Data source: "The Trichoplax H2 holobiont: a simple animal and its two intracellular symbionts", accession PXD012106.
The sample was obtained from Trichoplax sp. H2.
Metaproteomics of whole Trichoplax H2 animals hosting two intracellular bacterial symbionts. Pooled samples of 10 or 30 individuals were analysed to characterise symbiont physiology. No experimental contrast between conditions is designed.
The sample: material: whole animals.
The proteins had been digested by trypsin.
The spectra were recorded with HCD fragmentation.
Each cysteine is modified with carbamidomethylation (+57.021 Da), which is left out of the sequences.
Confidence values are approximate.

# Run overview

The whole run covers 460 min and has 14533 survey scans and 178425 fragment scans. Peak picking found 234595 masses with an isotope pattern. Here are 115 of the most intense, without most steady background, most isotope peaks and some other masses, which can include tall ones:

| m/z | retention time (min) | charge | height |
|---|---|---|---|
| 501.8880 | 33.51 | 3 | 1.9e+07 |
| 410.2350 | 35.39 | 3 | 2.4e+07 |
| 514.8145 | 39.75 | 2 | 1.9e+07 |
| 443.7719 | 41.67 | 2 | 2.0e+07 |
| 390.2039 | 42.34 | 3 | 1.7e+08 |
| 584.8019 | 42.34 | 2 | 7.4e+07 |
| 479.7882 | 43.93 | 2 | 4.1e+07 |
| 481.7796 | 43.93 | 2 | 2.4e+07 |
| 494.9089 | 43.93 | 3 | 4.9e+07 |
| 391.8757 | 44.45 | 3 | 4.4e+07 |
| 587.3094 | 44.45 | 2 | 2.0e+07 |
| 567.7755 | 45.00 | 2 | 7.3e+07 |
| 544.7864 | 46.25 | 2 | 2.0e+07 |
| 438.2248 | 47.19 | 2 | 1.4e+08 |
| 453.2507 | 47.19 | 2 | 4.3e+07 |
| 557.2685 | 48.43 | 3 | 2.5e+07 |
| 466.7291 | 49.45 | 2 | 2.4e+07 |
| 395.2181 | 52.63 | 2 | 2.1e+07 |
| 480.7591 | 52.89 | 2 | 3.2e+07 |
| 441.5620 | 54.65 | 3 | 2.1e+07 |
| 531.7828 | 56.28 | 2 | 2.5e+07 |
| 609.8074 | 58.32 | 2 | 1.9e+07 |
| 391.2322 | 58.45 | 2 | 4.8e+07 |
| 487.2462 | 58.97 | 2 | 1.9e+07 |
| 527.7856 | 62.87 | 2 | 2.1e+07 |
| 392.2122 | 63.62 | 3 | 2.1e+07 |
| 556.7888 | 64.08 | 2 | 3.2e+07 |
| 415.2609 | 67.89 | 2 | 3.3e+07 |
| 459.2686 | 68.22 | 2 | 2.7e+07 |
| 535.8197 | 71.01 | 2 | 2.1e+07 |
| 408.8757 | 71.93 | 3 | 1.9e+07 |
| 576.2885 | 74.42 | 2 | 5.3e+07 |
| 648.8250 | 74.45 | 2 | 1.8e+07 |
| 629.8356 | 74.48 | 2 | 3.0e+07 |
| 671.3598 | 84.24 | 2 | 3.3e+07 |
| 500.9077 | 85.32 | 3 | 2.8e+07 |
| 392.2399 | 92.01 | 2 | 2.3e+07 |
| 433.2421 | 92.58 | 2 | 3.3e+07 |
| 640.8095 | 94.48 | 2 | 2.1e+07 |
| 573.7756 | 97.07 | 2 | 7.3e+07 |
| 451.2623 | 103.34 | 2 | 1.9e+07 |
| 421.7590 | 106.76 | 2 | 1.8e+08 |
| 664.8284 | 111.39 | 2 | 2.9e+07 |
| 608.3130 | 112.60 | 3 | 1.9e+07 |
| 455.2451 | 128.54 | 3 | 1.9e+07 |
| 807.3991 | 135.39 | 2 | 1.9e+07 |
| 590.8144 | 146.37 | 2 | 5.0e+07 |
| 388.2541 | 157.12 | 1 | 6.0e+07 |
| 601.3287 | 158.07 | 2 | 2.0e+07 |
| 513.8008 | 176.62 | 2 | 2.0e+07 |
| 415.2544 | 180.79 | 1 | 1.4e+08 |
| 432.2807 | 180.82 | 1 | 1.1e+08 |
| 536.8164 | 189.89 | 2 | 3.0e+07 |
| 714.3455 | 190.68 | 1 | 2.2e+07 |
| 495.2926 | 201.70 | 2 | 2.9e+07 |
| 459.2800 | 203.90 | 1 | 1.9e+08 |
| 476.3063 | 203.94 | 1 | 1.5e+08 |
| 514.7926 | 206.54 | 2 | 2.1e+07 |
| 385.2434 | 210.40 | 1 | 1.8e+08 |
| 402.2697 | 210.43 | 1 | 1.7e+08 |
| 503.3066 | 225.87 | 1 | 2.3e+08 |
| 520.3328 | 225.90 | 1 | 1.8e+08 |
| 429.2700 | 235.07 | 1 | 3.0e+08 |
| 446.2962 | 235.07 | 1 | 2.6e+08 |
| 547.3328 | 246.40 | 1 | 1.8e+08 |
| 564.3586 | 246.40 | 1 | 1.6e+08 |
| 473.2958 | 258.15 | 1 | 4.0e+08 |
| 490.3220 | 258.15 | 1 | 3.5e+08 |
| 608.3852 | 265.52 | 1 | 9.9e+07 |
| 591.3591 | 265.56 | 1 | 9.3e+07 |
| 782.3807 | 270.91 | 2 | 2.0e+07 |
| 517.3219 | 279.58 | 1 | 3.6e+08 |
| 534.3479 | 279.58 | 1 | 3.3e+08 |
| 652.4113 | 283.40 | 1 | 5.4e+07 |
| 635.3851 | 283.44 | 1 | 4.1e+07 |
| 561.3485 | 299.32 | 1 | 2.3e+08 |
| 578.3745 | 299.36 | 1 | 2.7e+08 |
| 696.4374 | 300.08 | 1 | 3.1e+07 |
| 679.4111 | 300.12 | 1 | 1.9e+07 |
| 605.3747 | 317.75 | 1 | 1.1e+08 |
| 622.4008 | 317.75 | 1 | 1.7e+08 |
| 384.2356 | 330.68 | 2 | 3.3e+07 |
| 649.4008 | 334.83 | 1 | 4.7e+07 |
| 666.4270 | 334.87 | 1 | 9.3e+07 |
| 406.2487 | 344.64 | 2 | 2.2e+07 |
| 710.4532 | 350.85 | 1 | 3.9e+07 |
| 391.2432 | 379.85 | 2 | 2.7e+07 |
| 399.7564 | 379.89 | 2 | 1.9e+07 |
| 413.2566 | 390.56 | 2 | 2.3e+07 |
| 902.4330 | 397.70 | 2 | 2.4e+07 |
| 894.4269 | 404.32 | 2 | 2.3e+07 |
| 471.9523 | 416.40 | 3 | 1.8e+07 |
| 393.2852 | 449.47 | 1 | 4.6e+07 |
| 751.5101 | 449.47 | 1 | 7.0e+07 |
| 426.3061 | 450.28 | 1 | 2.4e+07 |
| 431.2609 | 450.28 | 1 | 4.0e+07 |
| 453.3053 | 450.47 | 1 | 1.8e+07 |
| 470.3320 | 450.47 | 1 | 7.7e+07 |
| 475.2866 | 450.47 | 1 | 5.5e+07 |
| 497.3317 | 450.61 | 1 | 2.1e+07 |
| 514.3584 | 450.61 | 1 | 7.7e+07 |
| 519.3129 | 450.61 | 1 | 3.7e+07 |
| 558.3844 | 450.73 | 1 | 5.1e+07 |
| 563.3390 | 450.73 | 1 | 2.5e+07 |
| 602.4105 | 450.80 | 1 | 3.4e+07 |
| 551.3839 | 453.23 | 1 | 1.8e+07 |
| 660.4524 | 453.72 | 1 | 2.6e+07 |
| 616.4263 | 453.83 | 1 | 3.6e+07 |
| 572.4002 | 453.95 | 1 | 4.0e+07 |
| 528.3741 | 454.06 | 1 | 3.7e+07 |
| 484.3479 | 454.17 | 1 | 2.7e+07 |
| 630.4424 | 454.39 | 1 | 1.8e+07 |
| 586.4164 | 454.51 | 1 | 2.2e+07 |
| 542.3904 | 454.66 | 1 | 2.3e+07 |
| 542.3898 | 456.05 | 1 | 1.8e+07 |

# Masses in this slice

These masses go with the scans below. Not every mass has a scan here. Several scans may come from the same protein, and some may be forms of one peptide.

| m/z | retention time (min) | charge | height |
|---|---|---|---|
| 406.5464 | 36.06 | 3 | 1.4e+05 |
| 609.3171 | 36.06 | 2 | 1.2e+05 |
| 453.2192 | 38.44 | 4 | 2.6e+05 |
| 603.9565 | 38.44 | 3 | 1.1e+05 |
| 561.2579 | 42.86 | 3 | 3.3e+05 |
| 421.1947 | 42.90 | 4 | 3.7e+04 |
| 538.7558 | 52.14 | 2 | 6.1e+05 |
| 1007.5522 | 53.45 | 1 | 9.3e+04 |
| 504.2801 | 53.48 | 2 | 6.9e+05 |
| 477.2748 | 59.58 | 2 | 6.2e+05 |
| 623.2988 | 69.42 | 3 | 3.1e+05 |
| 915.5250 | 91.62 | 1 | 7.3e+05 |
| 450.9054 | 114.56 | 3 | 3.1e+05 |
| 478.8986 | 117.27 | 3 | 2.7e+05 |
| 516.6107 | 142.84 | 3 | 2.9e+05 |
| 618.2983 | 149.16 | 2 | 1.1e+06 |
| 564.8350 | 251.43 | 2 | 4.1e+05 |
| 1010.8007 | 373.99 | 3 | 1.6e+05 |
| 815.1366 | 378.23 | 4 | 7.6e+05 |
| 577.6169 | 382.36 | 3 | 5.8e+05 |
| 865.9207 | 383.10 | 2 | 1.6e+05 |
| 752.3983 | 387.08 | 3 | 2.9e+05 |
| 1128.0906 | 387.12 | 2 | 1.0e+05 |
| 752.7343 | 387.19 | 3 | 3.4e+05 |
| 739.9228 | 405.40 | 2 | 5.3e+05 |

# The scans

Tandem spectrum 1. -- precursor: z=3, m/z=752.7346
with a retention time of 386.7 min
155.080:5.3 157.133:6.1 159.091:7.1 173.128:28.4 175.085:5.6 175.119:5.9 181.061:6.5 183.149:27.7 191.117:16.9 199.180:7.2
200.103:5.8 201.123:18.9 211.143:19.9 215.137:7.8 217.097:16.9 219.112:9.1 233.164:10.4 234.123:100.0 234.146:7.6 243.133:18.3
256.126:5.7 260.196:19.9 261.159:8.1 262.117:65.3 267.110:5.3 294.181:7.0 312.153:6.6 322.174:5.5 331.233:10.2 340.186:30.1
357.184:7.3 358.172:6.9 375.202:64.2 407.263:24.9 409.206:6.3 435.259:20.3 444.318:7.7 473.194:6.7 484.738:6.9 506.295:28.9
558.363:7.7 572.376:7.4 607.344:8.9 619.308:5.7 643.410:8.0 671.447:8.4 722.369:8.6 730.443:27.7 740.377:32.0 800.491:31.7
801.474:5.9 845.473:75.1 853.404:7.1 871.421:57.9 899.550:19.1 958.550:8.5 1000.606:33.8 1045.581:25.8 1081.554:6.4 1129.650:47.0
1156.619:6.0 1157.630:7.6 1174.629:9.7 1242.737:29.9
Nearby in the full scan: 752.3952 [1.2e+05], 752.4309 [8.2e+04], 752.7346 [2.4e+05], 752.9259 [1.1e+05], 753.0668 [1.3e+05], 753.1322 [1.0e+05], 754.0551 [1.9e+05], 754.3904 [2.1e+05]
Top hit: EPLLATDMPIESLDSAQALIK with an M+1 precursor
Conf.: 0.99
Fragment ions: y2+ +IK = 260.196 | y4+ +AL = 444.318 | y5+ +Q = 572.376 | y6+ +A = 643.410 | y7+ +S = 730.443 | y8+ +D = 845.473 | y9+ +L = 958.550 | y10+ +S = 1045.581 | y11+ +E = 1174.629 | b3+ +EPL = 340.186 | b7+ = 740.377 | b8+ +M = 871.421 | b10+ +PI = 1081.554 | y11-H2O+ = 1156.619 | b3-H2O+ = 322.174 | b4-H2O+ = 435.259 | b5-H2O+ = 506.295 | b6-H2O+ = 607.344 | b7-H2O+ = 722.369 | b8-H2O+ = 853.404 | internal SAQA = 358.172 | y11-H2O+ 13C = 1157.630

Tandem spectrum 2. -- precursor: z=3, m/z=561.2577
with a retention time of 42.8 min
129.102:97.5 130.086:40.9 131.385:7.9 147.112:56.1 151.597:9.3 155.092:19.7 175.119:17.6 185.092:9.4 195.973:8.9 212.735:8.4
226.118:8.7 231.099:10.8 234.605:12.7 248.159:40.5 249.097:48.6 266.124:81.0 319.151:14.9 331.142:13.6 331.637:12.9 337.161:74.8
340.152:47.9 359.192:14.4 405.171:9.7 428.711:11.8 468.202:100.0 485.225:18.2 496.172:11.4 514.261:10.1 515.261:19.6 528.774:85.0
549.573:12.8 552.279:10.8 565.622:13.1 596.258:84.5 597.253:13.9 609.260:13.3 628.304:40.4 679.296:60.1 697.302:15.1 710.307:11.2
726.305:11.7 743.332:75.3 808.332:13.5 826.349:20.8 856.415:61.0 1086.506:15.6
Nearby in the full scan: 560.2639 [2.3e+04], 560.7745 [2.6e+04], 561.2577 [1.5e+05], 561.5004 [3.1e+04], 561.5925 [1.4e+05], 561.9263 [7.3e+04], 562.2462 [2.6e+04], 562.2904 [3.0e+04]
Top hit: HQAMQTEIDNHETK
Conf.: 0.99
Fragment ions: y1+ +K = 147.112 | y2+ +T = 248.159 | y4+ +HE = 514.261 | y5+ +N = 628.304 | y6+ +D = 743.332 | y7+ +I = 856.415 | y7++ = 428.711 | y9+ +TE = 1086.506 | b2+ +HQ = 266.124 | b3+ +A = 337.161 | b4+ +M = 468.202 | b4++ = 234.605 | b5+ +Q = 596.258 | b6+ +T = 697.302 | b7+ +E = 826.349 | y1-H2O+ = 129.102 | y1-NH3+ = 130.086 | y3-H2O+ = 359.192 | y6-NH3+ = 726.305 | b2-NH3+ = 249.097 | b3-H2O+ = 319.151 | b6-H2O+ = 679.296 | b6-H2O++ = 340.152 | b7-H2O+ = 808.332 | b7-NH3++ = 405.171 | internal TE = 231.099 | internal QAM = 331.142

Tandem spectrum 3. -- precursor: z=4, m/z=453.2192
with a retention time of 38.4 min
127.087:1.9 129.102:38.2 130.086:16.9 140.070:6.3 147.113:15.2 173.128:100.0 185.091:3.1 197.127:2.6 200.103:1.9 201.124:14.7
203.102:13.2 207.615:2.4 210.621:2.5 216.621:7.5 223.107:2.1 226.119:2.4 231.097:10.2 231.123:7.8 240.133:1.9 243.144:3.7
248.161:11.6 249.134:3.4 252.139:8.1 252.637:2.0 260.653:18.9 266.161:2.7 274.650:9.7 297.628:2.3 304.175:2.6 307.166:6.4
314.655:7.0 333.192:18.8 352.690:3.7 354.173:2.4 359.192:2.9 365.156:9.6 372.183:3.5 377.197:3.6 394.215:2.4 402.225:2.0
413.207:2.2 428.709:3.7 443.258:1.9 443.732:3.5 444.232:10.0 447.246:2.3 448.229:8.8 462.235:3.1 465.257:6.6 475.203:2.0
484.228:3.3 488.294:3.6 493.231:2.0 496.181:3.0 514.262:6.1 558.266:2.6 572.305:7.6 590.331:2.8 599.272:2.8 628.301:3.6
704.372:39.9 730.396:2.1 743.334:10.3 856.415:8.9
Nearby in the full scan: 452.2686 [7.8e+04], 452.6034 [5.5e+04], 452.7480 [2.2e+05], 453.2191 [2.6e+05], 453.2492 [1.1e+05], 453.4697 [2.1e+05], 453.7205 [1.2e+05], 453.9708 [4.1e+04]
Relative to scan 2, the neutral mass is about 128.10 Da heavier. Recurring here: that scan's y1+, y2+, y4+, y5+, y6+, y7+ and y7++. Shifted by that mass: scan 2's b2+ to 394.215 (b3+ here), b3+ to 465.257 (b4+ here).
Top hit: KHQAMQTEIDNHETK
Conf.: 0.99
Fragment ions: y1+ +K = 147.113 | y2+ +T = 248.161 | y3+ +E = 377.197 | y4+ +H = 514.262 | y5+ +N = 628.301 | y5++ = 314.655 | y6+ +D = 743.334 | y7+ +I = 856.415 | y7++ = 428.709 | y8++ +E = 493.231 | b2+ +KH = 266.161 | b3+ +Q = 394.215 | b4+ +A = 465.257 | b7++ +MQT = 413.207 | y1-H2O+ = 129.102 | y1-NH3+ = 130.086 | y3-H2O+ = 359.192 | y8-H2O++ = 484.228 | y10-NH3++ = 599.272 | b2-NH3+ = 249.134 | b4-H2O+ = 447.246 | b4-NH3+ = 448.229 | b6-NH3++ = 354.173 | internal DNHE = 496.181

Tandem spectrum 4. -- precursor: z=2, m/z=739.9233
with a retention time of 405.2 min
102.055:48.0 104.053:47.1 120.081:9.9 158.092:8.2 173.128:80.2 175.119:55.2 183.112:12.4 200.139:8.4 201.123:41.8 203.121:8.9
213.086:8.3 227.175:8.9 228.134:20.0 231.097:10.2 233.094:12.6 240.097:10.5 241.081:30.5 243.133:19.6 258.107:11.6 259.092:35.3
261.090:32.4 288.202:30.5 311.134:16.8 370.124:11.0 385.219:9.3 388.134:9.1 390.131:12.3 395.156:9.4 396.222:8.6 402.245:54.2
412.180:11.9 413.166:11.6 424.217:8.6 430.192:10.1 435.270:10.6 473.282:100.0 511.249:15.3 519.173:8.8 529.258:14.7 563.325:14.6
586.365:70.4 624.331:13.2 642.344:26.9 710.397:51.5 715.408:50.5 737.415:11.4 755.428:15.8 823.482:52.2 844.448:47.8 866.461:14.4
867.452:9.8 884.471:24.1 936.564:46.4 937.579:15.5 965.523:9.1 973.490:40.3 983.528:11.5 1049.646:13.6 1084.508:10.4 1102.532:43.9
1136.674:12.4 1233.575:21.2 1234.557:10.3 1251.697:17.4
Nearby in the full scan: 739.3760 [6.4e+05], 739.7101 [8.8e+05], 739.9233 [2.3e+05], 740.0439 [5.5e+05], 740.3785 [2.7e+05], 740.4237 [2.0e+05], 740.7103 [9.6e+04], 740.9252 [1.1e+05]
Top hit: LNDSLLLFQFLR
Conf.: 0.99
Fragment ions: y1+ +R = 175.119 | y2+ +L = 288.202 | y3+ +F = 435.270 | y4+ +Q = 563.325 | y5+ +F = 710.397 | y6+ +L = 823.482 | y7+ +L = 936.564 | y8+ +L = 1049.646 | y9+ +S = 1136.674 | y10+ +D = 1251.697 | b2+ +LN = 228.134 | b4+ +DS = 430.192 | y1-NH3+ = 158.092 | b4-H2O+ = 412.180 | b4-NH3+ = 413.166 | a2+ = 200.139 | Imm-F = 120.081
Further peaks fit a co-eluting peptide: TVEQALLEVMEEEELANLR/3 at m/z 739.38, with b2+ = 201.123 | y3+ = 402.245 | y4+ = 473.282 | b5+ = 529.258 | y5+ = 586.365 | b6+ = 642.344 | y6+ = 715.408 | b7+ = 755.428 | y7+ = 844.448 | b8+ = 884.471 | y8+ = 973.490 | y9+ = 1102.532 | y10+ = 1233.575

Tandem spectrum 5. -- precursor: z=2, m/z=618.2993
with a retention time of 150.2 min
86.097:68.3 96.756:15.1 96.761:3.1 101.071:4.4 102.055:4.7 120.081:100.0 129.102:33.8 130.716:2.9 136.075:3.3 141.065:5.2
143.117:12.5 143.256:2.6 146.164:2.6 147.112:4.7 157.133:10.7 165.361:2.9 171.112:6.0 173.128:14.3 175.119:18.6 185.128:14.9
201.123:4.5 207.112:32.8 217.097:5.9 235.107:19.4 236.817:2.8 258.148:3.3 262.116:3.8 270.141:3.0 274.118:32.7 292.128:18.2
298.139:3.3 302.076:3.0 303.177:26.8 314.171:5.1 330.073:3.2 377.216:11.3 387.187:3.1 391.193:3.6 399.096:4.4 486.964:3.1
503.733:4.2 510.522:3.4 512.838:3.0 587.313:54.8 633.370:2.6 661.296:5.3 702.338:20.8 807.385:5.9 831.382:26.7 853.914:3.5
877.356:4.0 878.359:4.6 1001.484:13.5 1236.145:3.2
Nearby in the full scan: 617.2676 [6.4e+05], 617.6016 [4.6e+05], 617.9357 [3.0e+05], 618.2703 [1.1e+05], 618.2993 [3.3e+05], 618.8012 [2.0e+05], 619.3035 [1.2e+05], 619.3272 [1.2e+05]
Top hit: FSGLEDPVSER
Conf.: 0.99
Fragment ions: y1+ +R = 175.119 | y3+ +SE = 391.193 | y5+ +PV = 587.313 | y6+ +D = 702.338 | y7+ +E = 831.382 | y9+ +GL = 1001.484 | b2+ +FS = 235.107 | b3+ +G = 292.128 | b2-H2O+ = 217.097 | b3-H2O+ = 274.118 | a2+ = 207.112 | internal GL-CO = 143.117 | internal GL = 171.112 | internal SGLE = 387.187 | Imm-L/I = 86.097 | Imm-E = 102.055 | Imm-F = 120.081

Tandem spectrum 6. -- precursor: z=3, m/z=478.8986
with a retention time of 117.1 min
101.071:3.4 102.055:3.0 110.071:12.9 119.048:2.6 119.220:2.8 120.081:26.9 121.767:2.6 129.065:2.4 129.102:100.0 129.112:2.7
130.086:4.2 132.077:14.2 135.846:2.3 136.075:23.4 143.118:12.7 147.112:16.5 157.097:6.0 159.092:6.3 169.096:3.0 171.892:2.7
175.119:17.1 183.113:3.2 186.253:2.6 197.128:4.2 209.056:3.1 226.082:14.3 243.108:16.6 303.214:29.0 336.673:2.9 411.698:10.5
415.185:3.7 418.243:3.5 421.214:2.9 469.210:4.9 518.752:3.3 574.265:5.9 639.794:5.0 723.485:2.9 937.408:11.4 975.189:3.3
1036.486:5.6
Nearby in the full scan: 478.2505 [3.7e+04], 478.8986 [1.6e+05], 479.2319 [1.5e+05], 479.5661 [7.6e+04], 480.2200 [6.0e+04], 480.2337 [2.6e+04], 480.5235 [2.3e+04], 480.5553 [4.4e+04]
Top hit: GVNQVDSWMDKR
Conf.: 0.99
Fragment ions: y1+ +R = 175.119 | y2+ +K = 303.214 | y3+ +D = 418.243 | y6++ +SWM = 411.698 | y7+ +D = 937.408 | y7++ = 469.210 | y8+ +V = 1036.486 | y8++ = 518.752 | y10++ +NQ = 639.794 | b2+ +GV = 157.097 | y9-NH3++ = 574.265 | a2+ = 129.102 | internal NQ = 243.108 | Imm-Q = 101.071 | Imm-R = 129.112 | Imm-W = 159.092

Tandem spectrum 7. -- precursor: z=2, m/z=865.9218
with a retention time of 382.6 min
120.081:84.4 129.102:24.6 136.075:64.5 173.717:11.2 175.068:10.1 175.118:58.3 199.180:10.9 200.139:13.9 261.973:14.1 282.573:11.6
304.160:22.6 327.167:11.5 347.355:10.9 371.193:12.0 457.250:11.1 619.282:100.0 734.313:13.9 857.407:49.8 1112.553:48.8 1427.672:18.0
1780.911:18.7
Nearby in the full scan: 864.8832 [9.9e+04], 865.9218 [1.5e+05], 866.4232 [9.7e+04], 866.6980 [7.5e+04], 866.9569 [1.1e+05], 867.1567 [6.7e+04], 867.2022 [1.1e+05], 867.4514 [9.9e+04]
Top hit: NLREELLEDWEER
Conf.: 0.90
Fragment ions: y1+ +R = 175.118 | y2+ +E = 304.160 | y4+ +WE = 619.282 | y5+ +D = 734.313 | b9+ = 1112.553 | b11+ +WE = 1427.672 | a2+ = 200.139 | parent-NH3++ = 857.407

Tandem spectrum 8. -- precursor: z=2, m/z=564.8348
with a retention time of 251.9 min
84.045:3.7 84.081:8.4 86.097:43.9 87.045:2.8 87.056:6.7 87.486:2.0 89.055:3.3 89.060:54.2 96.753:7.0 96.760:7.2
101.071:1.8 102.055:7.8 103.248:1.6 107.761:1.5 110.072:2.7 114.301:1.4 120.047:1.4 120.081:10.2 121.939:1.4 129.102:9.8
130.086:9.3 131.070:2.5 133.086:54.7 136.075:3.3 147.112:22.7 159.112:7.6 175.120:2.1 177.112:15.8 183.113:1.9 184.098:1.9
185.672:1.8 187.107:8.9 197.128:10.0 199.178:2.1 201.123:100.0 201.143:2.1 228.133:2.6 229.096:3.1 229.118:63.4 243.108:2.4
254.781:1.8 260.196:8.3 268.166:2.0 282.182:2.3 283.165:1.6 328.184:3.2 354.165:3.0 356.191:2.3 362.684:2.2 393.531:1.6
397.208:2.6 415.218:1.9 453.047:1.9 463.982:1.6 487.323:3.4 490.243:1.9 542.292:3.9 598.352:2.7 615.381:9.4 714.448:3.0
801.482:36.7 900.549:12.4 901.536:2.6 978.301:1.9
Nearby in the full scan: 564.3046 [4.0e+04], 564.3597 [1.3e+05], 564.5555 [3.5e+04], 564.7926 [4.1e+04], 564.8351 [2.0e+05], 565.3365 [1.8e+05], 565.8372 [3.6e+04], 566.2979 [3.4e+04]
Top hit: DLVSVQNLIK
Conf.: 0.99
Fragment ions: y1+ +K = 147.112 | y2+ +I = 260.196 | y4+ +NL = 487.323 | y5+ +Q = 615.381 | y6+ +V = 714.448 | y7+ +S = 801.482 | y8+ +V = 900.549 | b2+ +DL = 229.118 | b3+ +V = 328.184 | b4+ +S = 415.218 | y1-H2O+ = 129.102 | y1-NH3+ = 130.086 | y5-NH3+ = 598.352 | b4-H2O+ = 397.208 | a2+ = 201.123 | internal VS-CO = 159.112 | internal VS = 187.107 | internal VQ = 228.133 | internal QN = 243.108 | internal QNL = 356.191 | Imm-Q-NH3 = 84.045 | Imm-K-NH3 = 84.081 | Imm-L/I = 86.097 | Imm-N = 87.056 | Imm-Q = 101.071

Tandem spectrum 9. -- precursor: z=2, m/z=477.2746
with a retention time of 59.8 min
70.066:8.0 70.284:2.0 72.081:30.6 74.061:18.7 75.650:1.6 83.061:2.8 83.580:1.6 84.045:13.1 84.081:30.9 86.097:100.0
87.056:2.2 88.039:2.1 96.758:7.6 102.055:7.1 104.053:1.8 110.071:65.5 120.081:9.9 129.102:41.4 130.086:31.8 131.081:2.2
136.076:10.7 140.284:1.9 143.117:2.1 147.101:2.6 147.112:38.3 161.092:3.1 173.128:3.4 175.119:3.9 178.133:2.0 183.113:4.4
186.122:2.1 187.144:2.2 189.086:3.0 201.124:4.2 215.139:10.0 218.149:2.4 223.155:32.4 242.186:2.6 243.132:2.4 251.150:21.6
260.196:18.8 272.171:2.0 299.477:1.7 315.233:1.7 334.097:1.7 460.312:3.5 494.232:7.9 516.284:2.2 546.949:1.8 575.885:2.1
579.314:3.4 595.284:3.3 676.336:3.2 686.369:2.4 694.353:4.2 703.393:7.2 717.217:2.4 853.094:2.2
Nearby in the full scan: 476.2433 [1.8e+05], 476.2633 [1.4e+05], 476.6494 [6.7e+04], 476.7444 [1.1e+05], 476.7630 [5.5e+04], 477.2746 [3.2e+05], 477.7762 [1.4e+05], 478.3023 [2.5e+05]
Top hit: HIQDTVLK
Conf.: 0.98
Fragment ions: y1+ +K = 147.112 | y2+ +L = 260.196 | y4+ +TV = 460.312 | y6+ +QD = 703.393 | b2+ +HI = 251.150 | b4+ +QD = 494.232 | b5+ +T = 595.284 | b6+ +V = 694.353 | y1-H2O+ = 129.102 | y1-NH3+ = 130.086 | y2-H2O+ = 242.186 | y6-NH3+ = 686.369 | b6-H2O+ = 676.336 | a2+ = 223.155 | internal TV-CO = 173.128 | internal TV-H2O = 183.113 | internal TV = 201.124 | Imm-V = 72.081 | Imm-T = 74.061 | Imm-Q-NH3 = 84.045 | Imm-K-NH3 = 84.081 | Imm-L/I = 86.097 | Imm-D = 88.039 | Imm-H = 110.071

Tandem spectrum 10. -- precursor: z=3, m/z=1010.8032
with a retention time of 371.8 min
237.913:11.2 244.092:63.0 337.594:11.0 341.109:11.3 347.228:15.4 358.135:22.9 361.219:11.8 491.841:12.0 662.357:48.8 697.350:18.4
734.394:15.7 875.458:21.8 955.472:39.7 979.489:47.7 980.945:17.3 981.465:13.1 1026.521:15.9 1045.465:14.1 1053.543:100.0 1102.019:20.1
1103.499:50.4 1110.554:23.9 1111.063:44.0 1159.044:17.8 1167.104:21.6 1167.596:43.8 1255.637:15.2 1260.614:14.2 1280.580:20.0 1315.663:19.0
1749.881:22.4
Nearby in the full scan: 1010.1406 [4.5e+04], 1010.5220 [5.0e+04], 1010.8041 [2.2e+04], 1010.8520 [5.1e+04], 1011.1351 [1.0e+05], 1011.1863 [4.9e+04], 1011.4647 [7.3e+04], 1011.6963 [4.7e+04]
Top hit: NENLDELLEECDQLLVSDHQSSDSIK
Conf.: 0.90
Fragment ions: y3+ +SIK = 347.228 | y10+ = 1103.499 | y12+ +LV = 1315.663 | y17++ = 980.945 | y18++ +E = 1045.465 | y19++ +L = 1102.019 | y22++ +DEL = 1280.580 | b2+ +NE = 244.092 | b3+ +N = 358.135 | b3-NH3+ = 341.109

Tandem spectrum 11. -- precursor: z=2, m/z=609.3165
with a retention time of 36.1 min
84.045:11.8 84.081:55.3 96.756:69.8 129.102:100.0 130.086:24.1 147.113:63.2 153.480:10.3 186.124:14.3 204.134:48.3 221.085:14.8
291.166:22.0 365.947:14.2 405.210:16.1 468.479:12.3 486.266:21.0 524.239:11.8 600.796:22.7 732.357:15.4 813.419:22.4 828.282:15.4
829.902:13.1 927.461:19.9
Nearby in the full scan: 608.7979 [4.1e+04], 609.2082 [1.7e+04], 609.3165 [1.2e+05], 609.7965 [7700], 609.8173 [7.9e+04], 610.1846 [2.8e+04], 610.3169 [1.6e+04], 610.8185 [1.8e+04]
Top hit: TRIDNVNNSGK
Conf.: 0.99
Fragment ions: y1+ +K = 147.113 | y2+ +G = 204.134 | y3+ +S = 291.166 | y4+ +N = 405.210 | y7+ +NVN = 732.357 | b4+ = 486.266 | b7+ +NVN = 813.419 | b8+ +N = 927.461 | y1-H2O+ = 129.102 | y1-NH3+ = 130.086 | y2-H2O+ = 186.124 | parent-NH3++ = 600.796 | Imm-K-NH3 = 84.081

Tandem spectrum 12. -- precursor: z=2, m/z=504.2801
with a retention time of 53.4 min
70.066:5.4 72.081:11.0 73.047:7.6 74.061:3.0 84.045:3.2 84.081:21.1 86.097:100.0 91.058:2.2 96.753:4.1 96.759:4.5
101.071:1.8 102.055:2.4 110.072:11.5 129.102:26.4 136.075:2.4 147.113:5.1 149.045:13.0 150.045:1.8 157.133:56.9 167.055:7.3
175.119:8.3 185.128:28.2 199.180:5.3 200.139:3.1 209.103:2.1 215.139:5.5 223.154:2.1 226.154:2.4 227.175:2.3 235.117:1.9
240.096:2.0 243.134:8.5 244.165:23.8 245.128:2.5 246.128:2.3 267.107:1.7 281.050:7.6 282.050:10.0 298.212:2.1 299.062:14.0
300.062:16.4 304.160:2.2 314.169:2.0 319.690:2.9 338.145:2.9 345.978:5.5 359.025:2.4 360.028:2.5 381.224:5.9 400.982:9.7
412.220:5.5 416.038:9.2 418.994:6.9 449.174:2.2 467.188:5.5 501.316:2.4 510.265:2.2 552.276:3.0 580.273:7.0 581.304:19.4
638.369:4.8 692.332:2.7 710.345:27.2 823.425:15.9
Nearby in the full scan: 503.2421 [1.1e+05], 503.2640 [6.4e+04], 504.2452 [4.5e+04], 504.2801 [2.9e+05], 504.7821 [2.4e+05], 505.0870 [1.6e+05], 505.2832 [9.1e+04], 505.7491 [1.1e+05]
Top hit: ALIEAEHPK
Conf.: 0.99
Fragment ions: y1+ +K = 147.113 | y2+ +P = 244.165 | y3+ +H = 381.224 | y4+ +E = 510.265 | y5+ +A = 581.304 | y6+ +E = 710.345 | y7+ +I = 823.425 | y7++ = 412.220 | b2+ +AL = 185.128 | b3+ +I = 298.212 | y1-H2O+ = 129.102 | y2-H2O+ = 226.154 | y6-H2O+ = 692.332 | a2+ = 157.133 | internal LI-CO = 199.180 | internal IE-CO = 215.139 | internal LI = 227.175 | internal HP = 235.117 | internal IE = 243.134 | internal EH = 267.107 | internal IEA = 314.169 | internal AEH = 338.145 | internal EAEH = 467.188 | Imm-P = 70.066 | Imm-E-H2O = 84.045 | Imm-K-NH3 = 84.081 | Imm-L/I = 86.097 | Imm-E = 102.055 | Imm-H = 110.072

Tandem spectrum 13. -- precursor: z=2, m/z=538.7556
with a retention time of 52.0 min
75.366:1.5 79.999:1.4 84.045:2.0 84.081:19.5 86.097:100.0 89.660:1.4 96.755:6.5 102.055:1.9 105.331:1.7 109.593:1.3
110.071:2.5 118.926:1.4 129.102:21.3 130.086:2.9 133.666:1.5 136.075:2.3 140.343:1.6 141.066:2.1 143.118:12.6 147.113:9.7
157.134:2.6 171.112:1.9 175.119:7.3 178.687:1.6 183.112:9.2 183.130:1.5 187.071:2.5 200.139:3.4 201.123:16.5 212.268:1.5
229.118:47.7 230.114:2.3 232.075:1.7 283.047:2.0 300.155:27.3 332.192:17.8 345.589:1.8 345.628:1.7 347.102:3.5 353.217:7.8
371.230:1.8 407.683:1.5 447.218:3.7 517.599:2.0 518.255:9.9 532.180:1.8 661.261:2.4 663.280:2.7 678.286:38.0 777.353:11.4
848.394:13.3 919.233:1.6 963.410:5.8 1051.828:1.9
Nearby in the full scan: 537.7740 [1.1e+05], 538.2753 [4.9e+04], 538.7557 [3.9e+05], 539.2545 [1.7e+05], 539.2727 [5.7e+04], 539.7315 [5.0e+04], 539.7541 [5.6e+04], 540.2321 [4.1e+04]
Top hit: IDAVCADGQK
Conf.: 0.99
Fragment ions: y1+ +K = 147.113 | y3+ +GQ = 332.192 | y4+ +D = 447.218 | y5+ +A = 518.255 | y6+ +C = 678.286 | y7+ +V = 777.353 | y8+ +A = 848.394 | y9+ +D = 963.410 | b2+ +ID = 229.118 | b3+ +A = 300.155 | y1-H2O+ = 129.102 | y1-NH3+ = 130.086 | y6-NH3+ = 661.261 | a2+ = 201.123 | internal AV-CO = 143.118 | internal AV = 171.112 | internal DA = 187.071 | internal CA = 232.075 | internal CAD = 347.102 | Imm-Q-NH3 = 84.045 | Imm-K-NH3 = 84.081 | Imm-L/I = 86.097

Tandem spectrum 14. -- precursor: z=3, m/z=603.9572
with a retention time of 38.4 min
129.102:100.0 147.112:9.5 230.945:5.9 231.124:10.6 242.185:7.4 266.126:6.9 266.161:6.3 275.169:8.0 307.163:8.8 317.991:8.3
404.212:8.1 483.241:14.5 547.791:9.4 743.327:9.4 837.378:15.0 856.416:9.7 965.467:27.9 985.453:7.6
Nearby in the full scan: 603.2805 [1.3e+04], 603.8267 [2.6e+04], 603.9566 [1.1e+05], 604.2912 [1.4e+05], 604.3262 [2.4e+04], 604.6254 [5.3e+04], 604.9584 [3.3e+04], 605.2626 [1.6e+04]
The same neutral mass as scan 3, in a different charge state and at about the same time. Recurring here: scan 3's b2+, y1+, y6+ and y7+.
Top hit: KHQAMQTEIDNHETK
Conf.: 0.90
Fragment ions: y1+ +K = 147.112 | y6+ = 743.327 | y7+ +I = 856.416 | y8+ +E = 985.453 | b2+ +KH = 266.161 | y1-H2O+ = 129.102

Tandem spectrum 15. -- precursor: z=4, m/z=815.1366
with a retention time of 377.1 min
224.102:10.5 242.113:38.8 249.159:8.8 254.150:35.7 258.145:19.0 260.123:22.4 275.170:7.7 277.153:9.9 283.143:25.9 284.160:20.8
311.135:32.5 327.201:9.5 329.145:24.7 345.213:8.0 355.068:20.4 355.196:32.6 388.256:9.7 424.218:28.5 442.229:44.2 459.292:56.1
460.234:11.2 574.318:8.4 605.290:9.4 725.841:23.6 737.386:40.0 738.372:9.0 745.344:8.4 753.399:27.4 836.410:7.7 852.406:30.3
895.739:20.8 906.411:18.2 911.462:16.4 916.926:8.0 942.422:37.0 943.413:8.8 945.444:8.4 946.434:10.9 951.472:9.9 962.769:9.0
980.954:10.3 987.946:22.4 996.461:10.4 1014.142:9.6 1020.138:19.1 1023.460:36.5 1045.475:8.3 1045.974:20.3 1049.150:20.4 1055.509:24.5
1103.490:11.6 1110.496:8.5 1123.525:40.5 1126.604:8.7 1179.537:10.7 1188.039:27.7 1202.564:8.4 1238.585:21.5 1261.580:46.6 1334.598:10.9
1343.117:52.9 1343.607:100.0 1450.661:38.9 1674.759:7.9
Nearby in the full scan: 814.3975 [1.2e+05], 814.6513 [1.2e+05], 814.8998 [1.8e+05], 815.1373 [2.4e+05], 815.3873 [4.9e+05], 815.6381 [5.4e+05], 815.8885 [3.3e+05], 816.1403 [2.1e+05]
Against scan 10, this peptide measures about 227.13 Da heavier. Shared peaks include that scan's y10+, y17++ and y18++.
Top hit: ARNENLDELLEECDQLLVSDHQSSDSIK
Conf.: 0.90
Fragment ions: y10+ = 1103.490 | y11+ +V = 1202.564 | y15++ = 836.410 | y17++ +EC = 980.954 | y18++ +E = 1045.475 | b8+ = 942.422 | b9+ +L = 1055.509 | b21-H2O++ = 1238.585 | y18++ 13C = 1045.974

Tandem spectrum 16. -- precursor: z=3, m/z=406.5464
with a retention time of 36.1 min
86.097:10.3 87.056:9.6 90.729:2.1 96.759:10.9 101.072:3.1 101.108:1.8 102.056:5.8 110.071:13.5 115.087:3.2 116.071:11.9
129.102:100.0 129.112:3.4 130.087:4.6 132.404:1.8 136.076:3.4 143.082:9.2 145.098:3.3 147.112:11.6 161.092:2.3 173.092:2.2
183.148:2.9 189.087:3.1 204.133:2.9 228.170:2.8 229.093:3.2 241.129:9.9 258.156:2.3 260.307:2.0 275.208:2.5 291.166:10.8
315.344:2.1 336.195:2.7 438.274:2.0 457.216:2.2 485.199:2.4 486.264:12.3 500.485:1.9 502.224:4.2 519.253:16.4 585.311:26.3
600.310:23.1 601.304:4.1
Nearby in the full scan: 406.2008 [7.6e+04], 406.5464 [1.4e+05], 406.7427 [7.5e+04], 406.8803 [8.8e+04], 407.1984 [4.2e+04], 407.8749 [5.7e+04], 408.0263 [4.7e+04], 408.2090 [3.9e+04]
Same neutral mass as scan 11, at another charge and at about the same time. The peaks in common include scan 11's b4+, y1+, y2+ and y3+.
Top hit: TRIDNVNNSGK
Conf.: 0.99
Fragment ions: y1+ +K = 147.112 | y2+ +G = 204.133 | y3+ +S = 291.166 | y5+ +NN = 519.253 | b2+ +TR = 258.156 | b4+ +ID = 486.264 | b5+ +N = 600.310 | y1-H2O+ = 129.102 | y1-NH3+ = 130.087 | y5-NH3+ = 502.224 | b2-NH3+ = 241.129 | Imm-L/I = 86.097 | Imm-N = 87.056 | Imm-K = 101.108 | Imm-R = 129.112

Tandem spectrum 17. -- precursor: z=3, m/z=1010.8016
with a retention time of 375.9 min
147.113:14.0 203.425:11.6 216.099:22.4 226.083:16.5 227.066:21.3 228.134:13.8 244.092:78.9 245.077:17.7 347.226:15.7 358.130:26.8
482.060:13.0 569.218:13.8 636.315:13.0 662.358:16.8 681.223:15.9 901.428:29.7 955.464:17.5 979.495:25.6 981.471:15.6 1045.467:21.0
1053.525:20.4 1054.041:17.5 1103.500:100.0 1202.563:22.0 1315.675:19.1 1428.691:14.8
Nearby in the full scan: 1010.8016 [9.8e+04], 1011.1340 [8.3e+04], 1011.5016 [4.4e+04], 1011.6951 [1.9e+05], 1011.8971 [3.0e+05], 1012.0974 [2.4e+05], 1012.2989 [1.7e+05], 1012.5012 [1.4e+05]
The same precursor as scan 10, but 4 min later. Recurring here: scan 10's b2+, b3+, y3+, y10+, y12+ and y18++.
Top hit: NENLDELLEECDQLLVSDHQSSDSIK
Conf.: 0.90
Fragment ions: y1+ +K = 147.113 | y3+ +SI = 347.226 | y6+ +SSD = 636.315 | y8+ +HQ = 901.428 | y10+ +SD = 1103.500 | y11+ +V = 1202.563 | y12+ +L = 1315.675 | y18++ = 1045.467 | b2+ +NE = 244.092 | b3+ +N = 358.130 | b2-H2O+ = 226.083 | b2-NH3+ = 227.066 | b5-NH3+ = 569.218 | a2+ = 216.099 | internal NL = 228.134 | internal DE = 245.077

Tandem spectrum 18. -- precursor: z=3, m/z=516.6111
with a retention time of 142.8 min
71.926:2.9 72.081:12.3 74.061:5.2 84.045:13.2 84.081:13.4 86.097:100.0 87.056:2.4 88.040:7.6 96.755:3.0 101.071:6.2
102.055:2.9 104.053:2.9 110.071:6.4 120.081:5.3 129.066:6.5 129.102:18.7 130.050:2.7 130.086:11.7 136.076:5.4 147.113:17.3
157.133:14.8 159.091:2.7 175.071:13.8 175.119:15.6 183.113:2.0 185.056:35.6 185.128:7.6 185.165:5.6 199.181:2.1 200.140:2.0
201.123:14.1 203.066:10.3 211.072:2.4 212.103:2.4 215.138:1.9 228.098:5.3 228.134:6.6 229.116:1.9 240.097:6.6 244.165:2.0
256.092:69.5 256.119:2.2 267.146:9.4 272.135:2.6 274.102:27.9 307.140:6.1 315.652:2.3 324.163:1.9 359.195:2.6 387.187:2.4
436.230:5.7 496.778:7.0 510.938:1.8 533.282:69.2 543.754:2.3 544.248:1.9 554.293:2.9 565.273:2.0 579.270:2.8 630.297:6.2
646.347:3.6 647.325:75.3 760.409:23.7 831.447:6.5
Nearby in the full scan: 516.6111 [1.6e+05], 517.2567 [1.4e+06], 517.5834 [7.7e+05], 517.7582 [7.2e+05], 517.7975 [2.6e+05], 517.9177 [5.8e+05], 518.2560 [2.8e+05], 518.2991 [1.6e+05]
Top hit: QQALDDRYNALLK
Conf.: 0.90
Fragment ions: y1+ +K = 147.113 | y1++ = 74.061 | y8++ = 496.778 | y9++ +D = 554.293 | y11++ +AL = 646.347 | y1-H2O+ = 129.102 | y1-NH3+ = 130.086 | b2-NH3+ = 240.097 | b9-H2O++ = 543.754 | b9-NH3++ = 544.248 | b10-H2O++ = 579.270 | a1+ = 101.071 | parent-NH3+++ = 510.938 | Imm-Q-NH3 = 84.045 | Imm-K-NH3 = 84.081 | Imm-L/I = 86.097 | Imm-N = 87.056 | Imm-D = 88.040 | Imm-Y = 136.076
Further peaks fit a co-eluting peptide: DSAINPFNR/2 at m/z 517.26, with y1+ = 175.119 | b2+ = 203.066 | b3+ = 274.102 | b4+ = 387.187 | y3+ = 436.230 | y4+ = 533.282 | y5+ = 647.325 | y6+ = 760.409 | y7+ = 831.447

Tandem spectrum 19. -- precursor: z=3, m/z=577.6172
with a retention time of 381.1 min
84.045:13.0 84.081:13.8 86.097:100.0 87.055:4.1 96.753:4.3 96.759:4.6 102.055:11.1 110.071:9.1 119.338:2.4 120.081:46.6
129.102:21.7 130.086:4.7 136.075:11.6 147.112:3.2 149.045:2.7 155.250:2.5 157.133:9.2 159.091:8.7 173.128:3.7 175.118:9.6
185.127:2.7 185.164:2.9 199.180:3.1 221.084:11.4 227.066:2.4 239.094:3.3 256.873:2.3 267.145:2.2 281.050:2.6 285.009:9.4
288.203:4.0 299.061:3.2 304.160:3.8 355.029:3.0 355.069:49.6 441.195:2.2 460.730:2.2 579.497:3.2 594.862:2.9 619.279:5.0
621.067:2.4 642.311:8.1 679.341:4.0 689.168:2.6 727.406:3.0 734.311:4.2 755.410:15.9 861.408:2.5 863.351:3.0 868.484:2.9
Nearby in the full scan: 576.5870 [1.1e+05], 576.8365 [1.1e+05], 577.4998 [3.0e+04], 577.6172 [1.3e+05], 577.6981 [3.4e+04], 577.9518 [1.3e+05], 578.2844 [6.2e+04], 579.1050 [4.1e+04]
The same neutral mass as scan 7, in a different charge state, but 2 min earlier. Shared peaks include scan 7's y1+, y2+, y4+ and y5+.
Top hit: NLREELLEDWEER
Conf.: 0.99
Fragment ions: y1+ +R = 175.118 | y2+ +E = 304.160 | y4+ +WE = 619.279 | y5+ +D = 734.311 | y6+ +E = 863.351 | b5+ = 642.311 | b6+ +L = 755.410 | b7+ +L = 868.484 | a1+ = 87.055 | a6+ = 727.406 | Imm-E-H2O = 84.045 | Imm-L/I = 86.097 | Imm-E = 102.055 | Imm-W = 159.091

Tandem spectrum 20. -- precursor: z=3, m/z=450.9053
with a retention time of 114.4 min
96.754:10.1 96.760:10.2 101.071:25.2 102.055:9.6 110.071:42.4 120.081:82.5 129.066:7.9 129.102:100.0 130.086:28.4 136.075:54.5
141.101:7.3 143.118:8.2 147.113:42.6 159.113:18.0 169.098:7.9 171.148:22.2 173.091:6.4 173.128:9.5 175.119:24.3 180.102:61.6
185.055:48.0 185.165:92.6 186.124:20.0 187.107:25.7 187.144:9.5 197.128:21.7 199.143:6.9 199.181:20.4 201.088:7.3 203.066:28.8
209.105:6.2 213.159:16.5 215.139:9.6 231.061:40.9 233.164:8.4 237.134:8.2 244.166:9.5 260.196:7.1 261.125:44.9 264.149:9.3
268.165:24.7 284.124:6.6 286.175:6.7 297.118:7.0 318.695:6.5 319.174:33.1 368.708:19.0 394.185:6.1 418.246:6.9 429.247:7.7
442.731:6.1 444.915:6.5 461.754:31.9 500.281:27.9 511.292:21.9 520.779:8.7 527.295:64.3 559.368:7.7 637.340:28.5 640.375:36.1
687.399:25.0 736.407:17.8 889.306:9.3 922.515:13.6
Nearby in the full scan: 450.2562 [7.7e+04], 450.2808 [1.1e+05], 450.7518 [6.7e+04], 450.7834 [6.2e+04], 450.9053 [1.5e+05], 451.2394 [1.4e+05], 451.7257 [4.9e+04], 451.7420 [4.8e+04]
Top hit: DDVVSVVHAANPK
Conf.: 0.99
Fragment ions: y1+ +K = 147.113 | y2+ +P = 244.166 | y4+ +AN = 429.247 | y5+ +A = 500.281 | y6+ +H = 637.340 | y6++ = 319.174 | y7+ +V = 736.407 | y7++ = 368.708 | y8++ +V = 418.246 | y9+ +S = 922.515 | y9++ = 461.754 | y10++ +V = 511.292 | b2+ +DD = 231.061 | y1-H2O+ = 129.102 | y1-NH3+ = 130.086 | a2+ = 203.066 | internal VVS-H2O = 268.165 | internal VVS = 286.175 | internal HAAN = 394.185 | Imm-H = 110.071

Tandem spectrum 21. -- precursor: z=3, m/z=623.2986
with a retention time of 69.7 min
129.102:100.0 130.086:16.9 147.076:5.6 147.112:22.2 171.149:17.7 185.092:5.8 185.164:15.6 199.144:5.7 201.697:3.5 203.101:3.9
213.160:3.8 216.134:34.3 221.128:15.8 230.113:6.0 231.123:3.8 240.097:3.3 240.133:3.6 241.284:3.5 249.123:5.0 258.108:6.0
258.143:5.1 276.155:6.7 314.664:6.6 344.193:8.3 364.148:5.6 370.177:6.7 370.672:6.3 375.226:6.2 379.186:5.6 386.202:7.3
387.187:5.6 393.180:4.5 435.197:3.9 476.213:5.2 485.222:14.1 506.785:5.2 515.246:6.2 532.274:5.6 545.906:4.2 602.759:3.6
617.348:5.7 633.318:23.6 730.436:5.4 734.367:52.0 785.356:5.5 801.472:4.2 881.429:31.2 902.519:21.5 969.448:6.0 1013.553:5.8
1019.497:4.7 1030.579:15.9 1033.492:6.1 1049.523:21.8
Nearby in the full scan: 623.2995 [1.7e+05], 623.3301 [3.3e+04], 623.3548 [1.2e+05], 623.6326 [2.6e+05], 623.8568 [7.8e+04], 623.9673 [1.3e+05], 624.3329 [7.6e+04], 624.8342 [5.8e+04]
Top hit: KHENFETTFTTQQEK
Conf.: 0.99
Fragment ions: y1+ +K = 147.112 | y2+ +E = 276.155 | y4+ +QQ = 532.274 | y5+ +T = 633.318 | y6+ +T = 734.367 | y7+ +F = 881.429 | b6+ = 785.356 | b6++ = 393.180 | y1-H2O+ = 129.102 | y1-NH3+ = 130.086 | y2-H2O+ = 258.143 | y3-H2O+ = 386.202 | y3-NH3+ = 387.187 | y4-NH3+ = 515.246 | b7-NH3++ = 435.197 | b8-H2O+ = 969.448 | b8-H2O++ = 485.222

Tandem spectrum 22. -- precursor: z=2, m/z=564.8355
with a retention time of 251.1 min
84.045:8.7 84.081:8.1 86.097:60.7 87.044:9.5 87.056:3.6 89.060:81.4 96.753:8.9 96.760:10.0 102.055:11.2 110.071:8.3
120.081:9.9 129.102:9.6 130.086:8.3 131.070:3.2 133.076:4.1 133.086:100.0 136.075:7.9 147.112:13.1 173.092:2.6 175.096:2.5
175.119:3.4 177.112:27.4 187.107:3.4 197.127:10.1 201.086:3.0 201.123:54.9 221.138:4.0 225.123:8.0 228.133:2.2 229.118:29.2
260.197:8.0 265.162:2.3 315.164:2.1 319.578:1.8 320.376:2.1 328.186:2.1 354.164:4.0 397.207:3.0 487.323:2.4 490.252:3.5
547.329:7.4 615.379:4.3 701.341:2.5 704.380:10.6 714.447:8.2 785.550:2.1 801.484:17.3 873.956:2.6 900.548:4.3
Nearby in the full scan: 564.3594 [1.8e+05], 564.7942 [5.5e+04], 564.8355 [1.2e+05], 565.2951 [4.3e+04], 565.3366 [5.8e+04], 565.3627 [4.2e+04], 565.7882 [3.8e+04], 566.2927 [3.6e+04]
The same precursor as scan 8. Shared peaks include scan 8's b3+, y1+, y2+, y4+, y5+, y6+, y7+ and y8+.
Top hit: DLVSVQNLIK
Conf.: 0.99
Fragment ions: y1+ +K = 147.112 | y2+ +I = 260.197 | y4+ +NL = 487.323 | y5+ +Q = 615.379 | y6+ +V = 714.447 | y7+ +S = 801.484 | y8+ +V = 900.548 | b2+ +DL = 229.118 | b3+ +V = 328.186 | y1-H2O+ = 129.102 | y1-NH3+ = 130.086 | b4-H2O+ = 397.207 | a2+ = 201.123 | internal SVQ = 315.164 | Imm-Q-NH3 = 84.045 | Imm-K-NH3 = 84.081 | Imm-L/I = 86.097 | Imm-N = 87.056

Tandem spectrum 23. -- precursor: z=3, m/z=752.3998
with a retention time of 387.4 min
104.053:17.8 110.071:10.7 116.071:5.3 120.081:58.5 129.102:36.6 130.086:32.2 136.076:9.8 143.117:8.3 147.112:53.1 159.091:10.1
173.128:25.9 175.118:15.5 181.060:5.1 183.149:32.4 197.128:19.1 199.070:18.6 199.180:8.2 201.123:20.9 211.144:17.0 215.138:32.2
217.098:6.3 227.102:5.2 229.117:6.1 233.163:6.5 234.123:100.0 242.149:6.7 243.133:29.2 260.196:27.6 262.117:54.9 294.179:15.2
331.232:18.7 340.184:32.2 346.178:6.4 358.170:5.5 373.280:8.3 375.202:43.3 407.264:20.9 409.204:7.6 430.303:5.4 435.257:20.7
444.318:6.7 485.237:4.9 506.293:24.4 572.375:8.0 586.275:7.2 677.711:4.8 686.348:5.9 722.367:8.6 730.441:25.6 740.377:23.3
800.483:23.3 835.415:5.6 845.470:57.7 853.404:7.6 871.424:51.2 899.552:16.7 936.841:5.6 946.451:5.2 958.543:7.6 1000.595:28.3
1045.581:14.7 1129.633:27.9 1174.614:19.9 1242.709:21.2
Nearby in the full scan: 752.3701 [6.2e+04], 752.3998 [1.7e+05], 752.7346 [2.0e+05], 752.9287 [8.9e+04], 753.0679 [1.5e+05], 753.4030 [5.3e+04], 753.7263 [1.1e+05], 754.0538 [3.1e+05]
Top hit: EPLLATDMPIESLDSAQALIK
Conf.: 0.99
Fragment ions: y1+ +K = 147.112 | y2+ +I = 260.196 | y3+ +L = 373.280 | y4+ +A = 444.318 | y5+ +Q = 572.375 | y7+ +SA = 730.441 | y8+ +D = 845.470 | y9+ +L = 958.543 | y10+ +S = 1045.581 | y11+ +E = 1174.614 | b2+ +EP = 227.102 | b3+ +L = 340.184 | b7+ = 740.377 | b8+ +M = 871.424 | y1-H2O+ = 129.102 | y1-NH3+ = 130.086 | b4-H2O+ = 435.257 | b5-H2O+ = 506.293 | b7-H2O+ = 722.367 | b8-H2O+ = 853.404 | internal SAQA = 358.170 | Imm-M = 104.053

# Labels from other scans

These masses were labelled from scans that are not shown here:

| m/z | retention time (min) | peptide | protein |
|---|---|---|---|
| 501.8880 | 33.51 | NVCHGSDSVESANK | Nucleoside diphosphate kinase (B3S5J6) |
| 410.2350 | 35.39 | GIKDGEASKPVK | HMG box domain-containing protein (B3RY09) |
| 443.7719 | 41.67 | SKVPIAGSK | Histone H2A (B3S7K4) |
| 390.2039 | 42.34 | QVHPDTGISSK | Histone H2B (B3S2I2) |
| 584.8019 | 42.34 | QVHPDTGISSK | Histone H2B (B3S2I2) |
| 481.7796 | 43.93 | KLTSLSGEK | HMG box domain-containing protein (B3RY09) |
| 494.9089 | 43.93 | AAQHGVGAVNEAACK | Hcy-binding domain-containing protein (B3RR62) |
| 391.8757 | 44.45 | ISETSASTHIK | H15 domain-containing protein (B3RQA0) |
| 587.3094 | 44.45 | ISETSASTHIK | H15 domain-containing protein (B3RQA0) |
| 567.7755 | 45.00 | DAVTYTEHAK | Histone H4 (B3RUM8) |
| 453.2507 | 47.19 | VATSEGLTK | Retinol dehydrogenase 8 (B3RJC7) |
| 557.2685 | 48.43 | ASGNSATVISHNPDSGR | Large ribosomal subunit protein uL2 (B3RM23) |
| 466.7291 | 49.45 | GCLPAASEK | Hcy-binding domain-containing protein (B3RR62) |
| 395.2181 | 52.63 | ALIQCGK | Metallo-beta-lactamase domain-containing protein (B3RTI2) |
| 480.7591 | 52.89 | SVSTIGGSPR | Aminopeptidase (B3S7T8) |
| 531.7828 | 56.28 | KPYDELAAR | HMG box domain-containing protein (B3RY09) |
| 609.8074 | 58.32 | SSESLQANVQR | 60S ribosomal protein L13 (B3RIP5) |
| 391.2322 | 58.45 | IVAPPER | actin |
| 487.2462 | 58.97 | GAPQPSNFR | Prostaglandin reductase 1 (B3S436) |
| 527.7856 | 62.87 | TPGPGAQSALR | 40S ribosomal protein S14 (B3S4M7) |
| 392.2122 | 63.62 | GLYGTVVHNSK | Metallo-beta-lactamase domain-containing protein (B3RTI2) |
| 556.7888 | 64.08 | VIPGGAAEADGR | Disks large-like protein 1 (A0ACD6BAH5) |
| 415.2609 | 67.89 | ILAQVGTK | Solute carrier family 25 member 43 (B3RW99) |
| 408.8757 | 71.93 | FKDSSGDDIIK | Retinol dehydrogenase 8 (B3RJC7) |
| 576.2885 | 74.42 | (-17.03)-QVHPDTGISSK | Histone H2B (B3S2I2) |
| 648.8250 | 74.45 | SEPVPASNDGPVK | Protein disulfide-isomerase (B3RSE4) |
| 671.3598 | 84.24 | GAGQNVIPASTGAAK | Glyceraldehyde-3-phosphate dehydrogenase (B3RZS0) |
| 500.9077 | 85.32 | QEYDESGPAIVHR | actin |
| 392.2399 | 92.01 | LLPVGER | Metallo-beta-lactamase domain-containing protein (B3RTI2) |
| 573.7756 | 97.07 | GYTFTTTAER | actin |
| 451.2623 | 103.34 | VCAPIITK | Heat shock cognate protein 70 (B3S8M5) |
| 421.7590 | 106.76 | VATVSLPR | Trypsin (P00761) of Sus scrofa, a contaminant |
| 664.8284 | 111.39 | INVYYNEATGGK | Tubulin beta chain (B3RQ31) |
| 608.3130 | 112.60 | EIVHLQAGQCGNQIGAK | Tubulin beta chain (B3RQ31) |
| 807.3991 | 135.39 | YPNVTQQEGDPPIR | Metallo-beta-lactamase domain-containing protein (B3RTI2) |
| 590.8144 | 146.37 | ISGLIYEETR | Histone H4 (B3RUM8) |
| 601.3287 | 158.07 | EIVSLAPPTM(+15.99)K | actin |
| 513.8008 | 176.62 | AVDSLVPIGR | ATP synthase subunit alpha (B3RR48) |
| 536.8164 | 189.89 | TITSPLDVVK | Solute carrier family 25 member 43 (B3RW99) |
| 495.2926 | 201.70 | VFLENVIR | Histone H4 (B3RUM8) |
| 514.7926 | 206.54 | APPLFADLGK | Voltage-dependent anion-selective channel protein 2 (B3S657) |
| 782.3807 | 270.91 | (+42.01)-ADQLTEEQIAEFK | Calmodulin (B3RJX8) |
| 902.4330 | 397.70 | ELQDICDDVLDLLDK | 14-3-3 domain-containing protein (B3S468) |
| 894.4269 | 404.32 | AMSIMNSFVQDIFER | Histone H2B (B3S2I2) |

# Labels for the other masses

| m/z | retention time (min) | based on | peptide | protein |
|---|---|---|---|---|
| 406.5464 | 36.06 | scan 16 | TRIDNVNNSGK | SH3 domain-containing protein (B3S6I6) |
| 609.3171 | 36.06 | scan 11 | TRIDNVNNSGK | SH3 domain-containing protein (B3S6I6) |
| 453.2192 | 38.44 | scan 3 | KHQAMQTEIDNHETK | SH3 domain-containing protein (B3S6I6) |
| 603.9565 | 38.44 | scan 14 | KHQAMQTEIDNHETK | SH3 domain-containing protein (B3S6I6) |
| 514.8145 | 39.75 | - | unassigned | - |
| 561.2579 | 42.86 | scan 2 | HQAMQTEIDNHETK | SH3 domain-containing protein (B3S6I6) |
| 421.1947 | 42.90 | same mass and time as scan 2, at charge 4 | HQAMQTEIDNHETK | SH3 domain-containing protein (B3S6I6) |
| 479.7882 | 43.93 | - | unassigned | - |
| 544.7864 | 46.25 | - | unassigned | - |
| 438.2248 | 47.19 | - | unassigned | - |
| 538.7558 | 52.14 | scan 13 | IDAVCADGQK | SH3 domain-containing protein (B3S6I6) |
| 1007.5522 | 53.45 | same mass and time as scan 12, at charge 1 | ALIEAEHPK | SH3 domain-containing protein (B3S6I6) |
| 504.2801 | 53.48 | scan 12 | ALIEAEHPK | SH3 domain-containing protein (B3S6I6) |
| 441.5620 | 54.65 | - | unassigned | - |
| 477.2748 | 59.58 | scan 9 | HIQDTVLK | SH3 domain-containing protein (B3S6I6) |
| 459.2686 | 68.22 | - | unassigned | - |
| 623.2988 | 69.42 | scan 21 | KHENFETTFTTQQEK | SH3 domain-containing protein (B3S6I6) |
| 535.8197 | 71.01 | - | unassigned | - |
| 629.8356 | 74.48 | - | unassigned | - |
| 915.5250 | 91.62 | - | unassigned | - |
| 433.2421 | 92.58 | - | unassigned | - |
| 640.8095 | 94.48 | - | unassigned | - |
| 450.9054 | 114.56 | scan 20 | DDVVSVVHAANPK | SH3 domain-containing protein (B3S6I6) |
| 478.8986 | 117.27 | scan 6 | GVNQVDSWMDKR | SH3 domain-containing protein (B3S6I6) |
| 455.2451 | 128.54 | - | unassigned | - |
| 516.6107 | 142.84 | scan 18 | QQALDDRYNALLK | SH3 domain-containing protein (B3S6I6) |
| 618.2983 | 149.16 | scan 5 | FSGLEDPVSER | SH3 domain-containing protein (B3S6I6) |
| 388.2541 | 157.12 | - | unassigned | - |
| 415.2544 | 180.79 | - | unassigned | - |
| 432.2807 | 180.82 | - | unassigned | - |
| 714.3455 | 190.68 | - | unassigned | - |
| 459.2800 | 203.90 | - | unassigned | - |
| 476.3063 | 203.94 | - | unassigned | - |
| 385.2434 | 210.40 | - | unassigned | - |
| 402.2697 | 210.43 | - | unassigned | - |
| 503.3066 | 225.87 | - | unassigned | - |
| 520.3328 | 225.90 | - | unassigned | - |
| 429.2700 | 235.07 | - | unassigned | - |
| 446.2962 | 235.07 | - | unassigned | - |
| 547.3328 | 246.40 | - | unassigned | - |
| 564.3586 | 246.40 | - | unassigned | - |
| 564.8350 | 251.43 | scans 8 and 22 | DLVSVQNLIK | SH3 domain-containing protein (B3S6I6) |
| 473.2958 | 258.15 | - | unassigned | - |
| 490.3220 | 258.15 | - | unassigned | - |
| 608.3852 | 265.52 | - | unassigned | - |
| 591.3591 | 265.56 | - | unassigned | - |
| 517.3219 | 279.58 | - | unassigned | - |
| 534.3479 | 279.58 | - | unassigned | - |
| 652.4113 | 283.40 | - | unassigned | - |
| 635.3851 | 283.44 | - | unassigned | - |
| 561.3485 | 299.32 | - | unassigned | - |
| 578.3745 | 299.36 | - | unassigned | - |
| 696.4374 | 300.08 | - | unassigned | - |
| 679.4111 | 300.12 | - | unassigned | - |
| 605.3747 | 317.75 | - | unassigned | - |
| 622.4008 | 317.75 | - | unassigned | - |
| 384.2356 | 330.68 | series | probably an ethoxylated polymer, in a series with steps of C2H4O | - |
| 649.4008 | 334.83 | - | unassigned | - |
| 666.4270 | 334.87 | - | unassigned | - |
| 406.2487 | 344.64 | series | probably an ethoxylated polymer, in a series with steps of C2H4O | - |
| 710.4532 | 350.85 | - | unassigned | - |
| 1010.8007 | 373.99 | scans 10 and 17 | NENLDELLEECDQLLVSDHQSSDSIK | SH3 domain-containing protein (B3S6I6) |
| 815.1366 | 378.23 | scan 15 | ARNENLDELLEECDQLLVSDHQSSDSIK | SH3 domain-containing protein (B3S6I6) |
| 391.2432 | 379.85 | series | probably an ethoxylated polymer, in a series with steps of C2H4O | - |
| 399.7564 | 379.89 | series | probably an ethoxylated polymer, in a series with steps of C2H4O | - |
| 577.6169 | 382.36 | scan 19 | NLREELLEDWEER | SH3 domain-containing protein (B3S6I6) |
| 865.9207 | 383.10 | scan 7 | NLREELLEDWEER | SH3 domain-containing protein (B3S6I6) |
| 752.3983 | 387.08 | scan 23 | EPLLATDMPIESLDSAQALIK | SH3 domain-containing protein (B3S6I6) |
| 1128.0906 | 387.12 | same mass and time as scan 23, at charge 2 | EPLLATDMPIESLDSAQALIK | SH3 domain-containing protein (B3S6I6) |
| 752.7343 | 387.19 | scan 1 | EPLLATDMPIESLDSAQALIK with an M+1 precursor | SH3 domain-containing protein (B3S6I6) |
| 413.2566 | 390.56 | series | probably an ethoxylated polymer, in a series with steps of C2H4O | - |
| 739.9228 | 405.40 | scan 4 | LNDSLLLFQFLR | SH3 domain-containing protein (B3S6I6) |
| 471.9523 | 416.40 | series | probably an ethoxylated polymer, in a series with steps of C2H4O | - |
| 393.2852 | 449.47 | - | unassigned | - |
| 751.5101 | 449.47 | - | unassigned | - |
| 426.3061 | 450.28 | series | probably an ethoxylated polymer, in a series with steps of C2H4O | - |
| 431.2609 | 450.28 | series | probably an ethoxylated polymer, in a series with steps of C2H4O | - |
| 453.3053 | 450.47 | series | probably an ethoxylated polymer, in a series with steps of C2H4O | - |
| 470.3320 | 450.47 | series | probably an ethoxylated polymer, in a series with steps of C2H4O | - |
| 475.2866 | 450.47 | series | probably an ethoxylated polymer, in a series with steps of C2H4O | - |
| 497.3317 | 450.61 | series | probably an ethoxylated polymer, in a series with steps of C2H4O | - |
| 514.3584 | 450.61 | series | probably an ethoxylated polymer, in a series with steps of C2H4O | - |
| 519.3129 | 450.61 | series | probably an ethoxylated polymer, in a series with steps of C2H4O | - |
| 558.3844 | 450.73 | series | probably an ethoxylated polymer, in a series with steps of C2H4O | - |
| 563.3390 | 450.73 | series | probably an ethoxylated polymer, in a series with steps of C2H4O | - |
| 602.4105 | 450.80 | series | probably an ethoxylated polymer, in a series with steps of C2H4O | - |
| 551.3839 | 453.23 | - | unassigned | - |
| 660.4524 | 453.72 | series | probably an ethoxylated polymer, in a series with steps of C2H4O | - |
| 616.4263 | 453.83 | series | probably an ethoxylated polymer, in a series with steps of C2H4O | - |
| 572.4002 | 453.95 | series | probably an ethoxylated polymer, in a series with steps of C2H4O | - |
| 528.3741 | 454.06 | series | probably an ethoxylated polymer, in a series with steps of C2H4O | - |
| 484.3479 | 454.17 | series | probably an ethoxylated polymer, in a series with steps of C2H4O | - |
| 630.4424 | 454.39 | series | probably an ethoxylated polymer, in a series with steps of C2H4O | - |
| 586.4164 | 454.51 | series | probably an ethoxylated polymer, in a series with steps of C2H4O | - |
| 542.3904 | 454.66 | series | probably an ethoxylated polymer, in a series with steps of C2H4O | - |
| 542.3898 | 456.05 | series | probably an ethoxylated polymer, in a series with steps of C2H4O | - |

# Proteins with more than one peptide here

- Scans 1, 2, 3, 4, 5, 6, 7, 8, 9, 10, 11, 12, 13, 14, 15, 16, 17, 18, 19, 20, 21, 22 and 23: 17 peptides of SH3 domain-containing protein (TRIADDRAFT_59818, B3S6I6, Trichoplax adhaerens). These scans cover residues 414-441, 457-469, 485-532, 564-571, 636-655, 719-728, 776-786, 790-801, 835-859, 970-982 and 1050-1062 of its 2413 residues.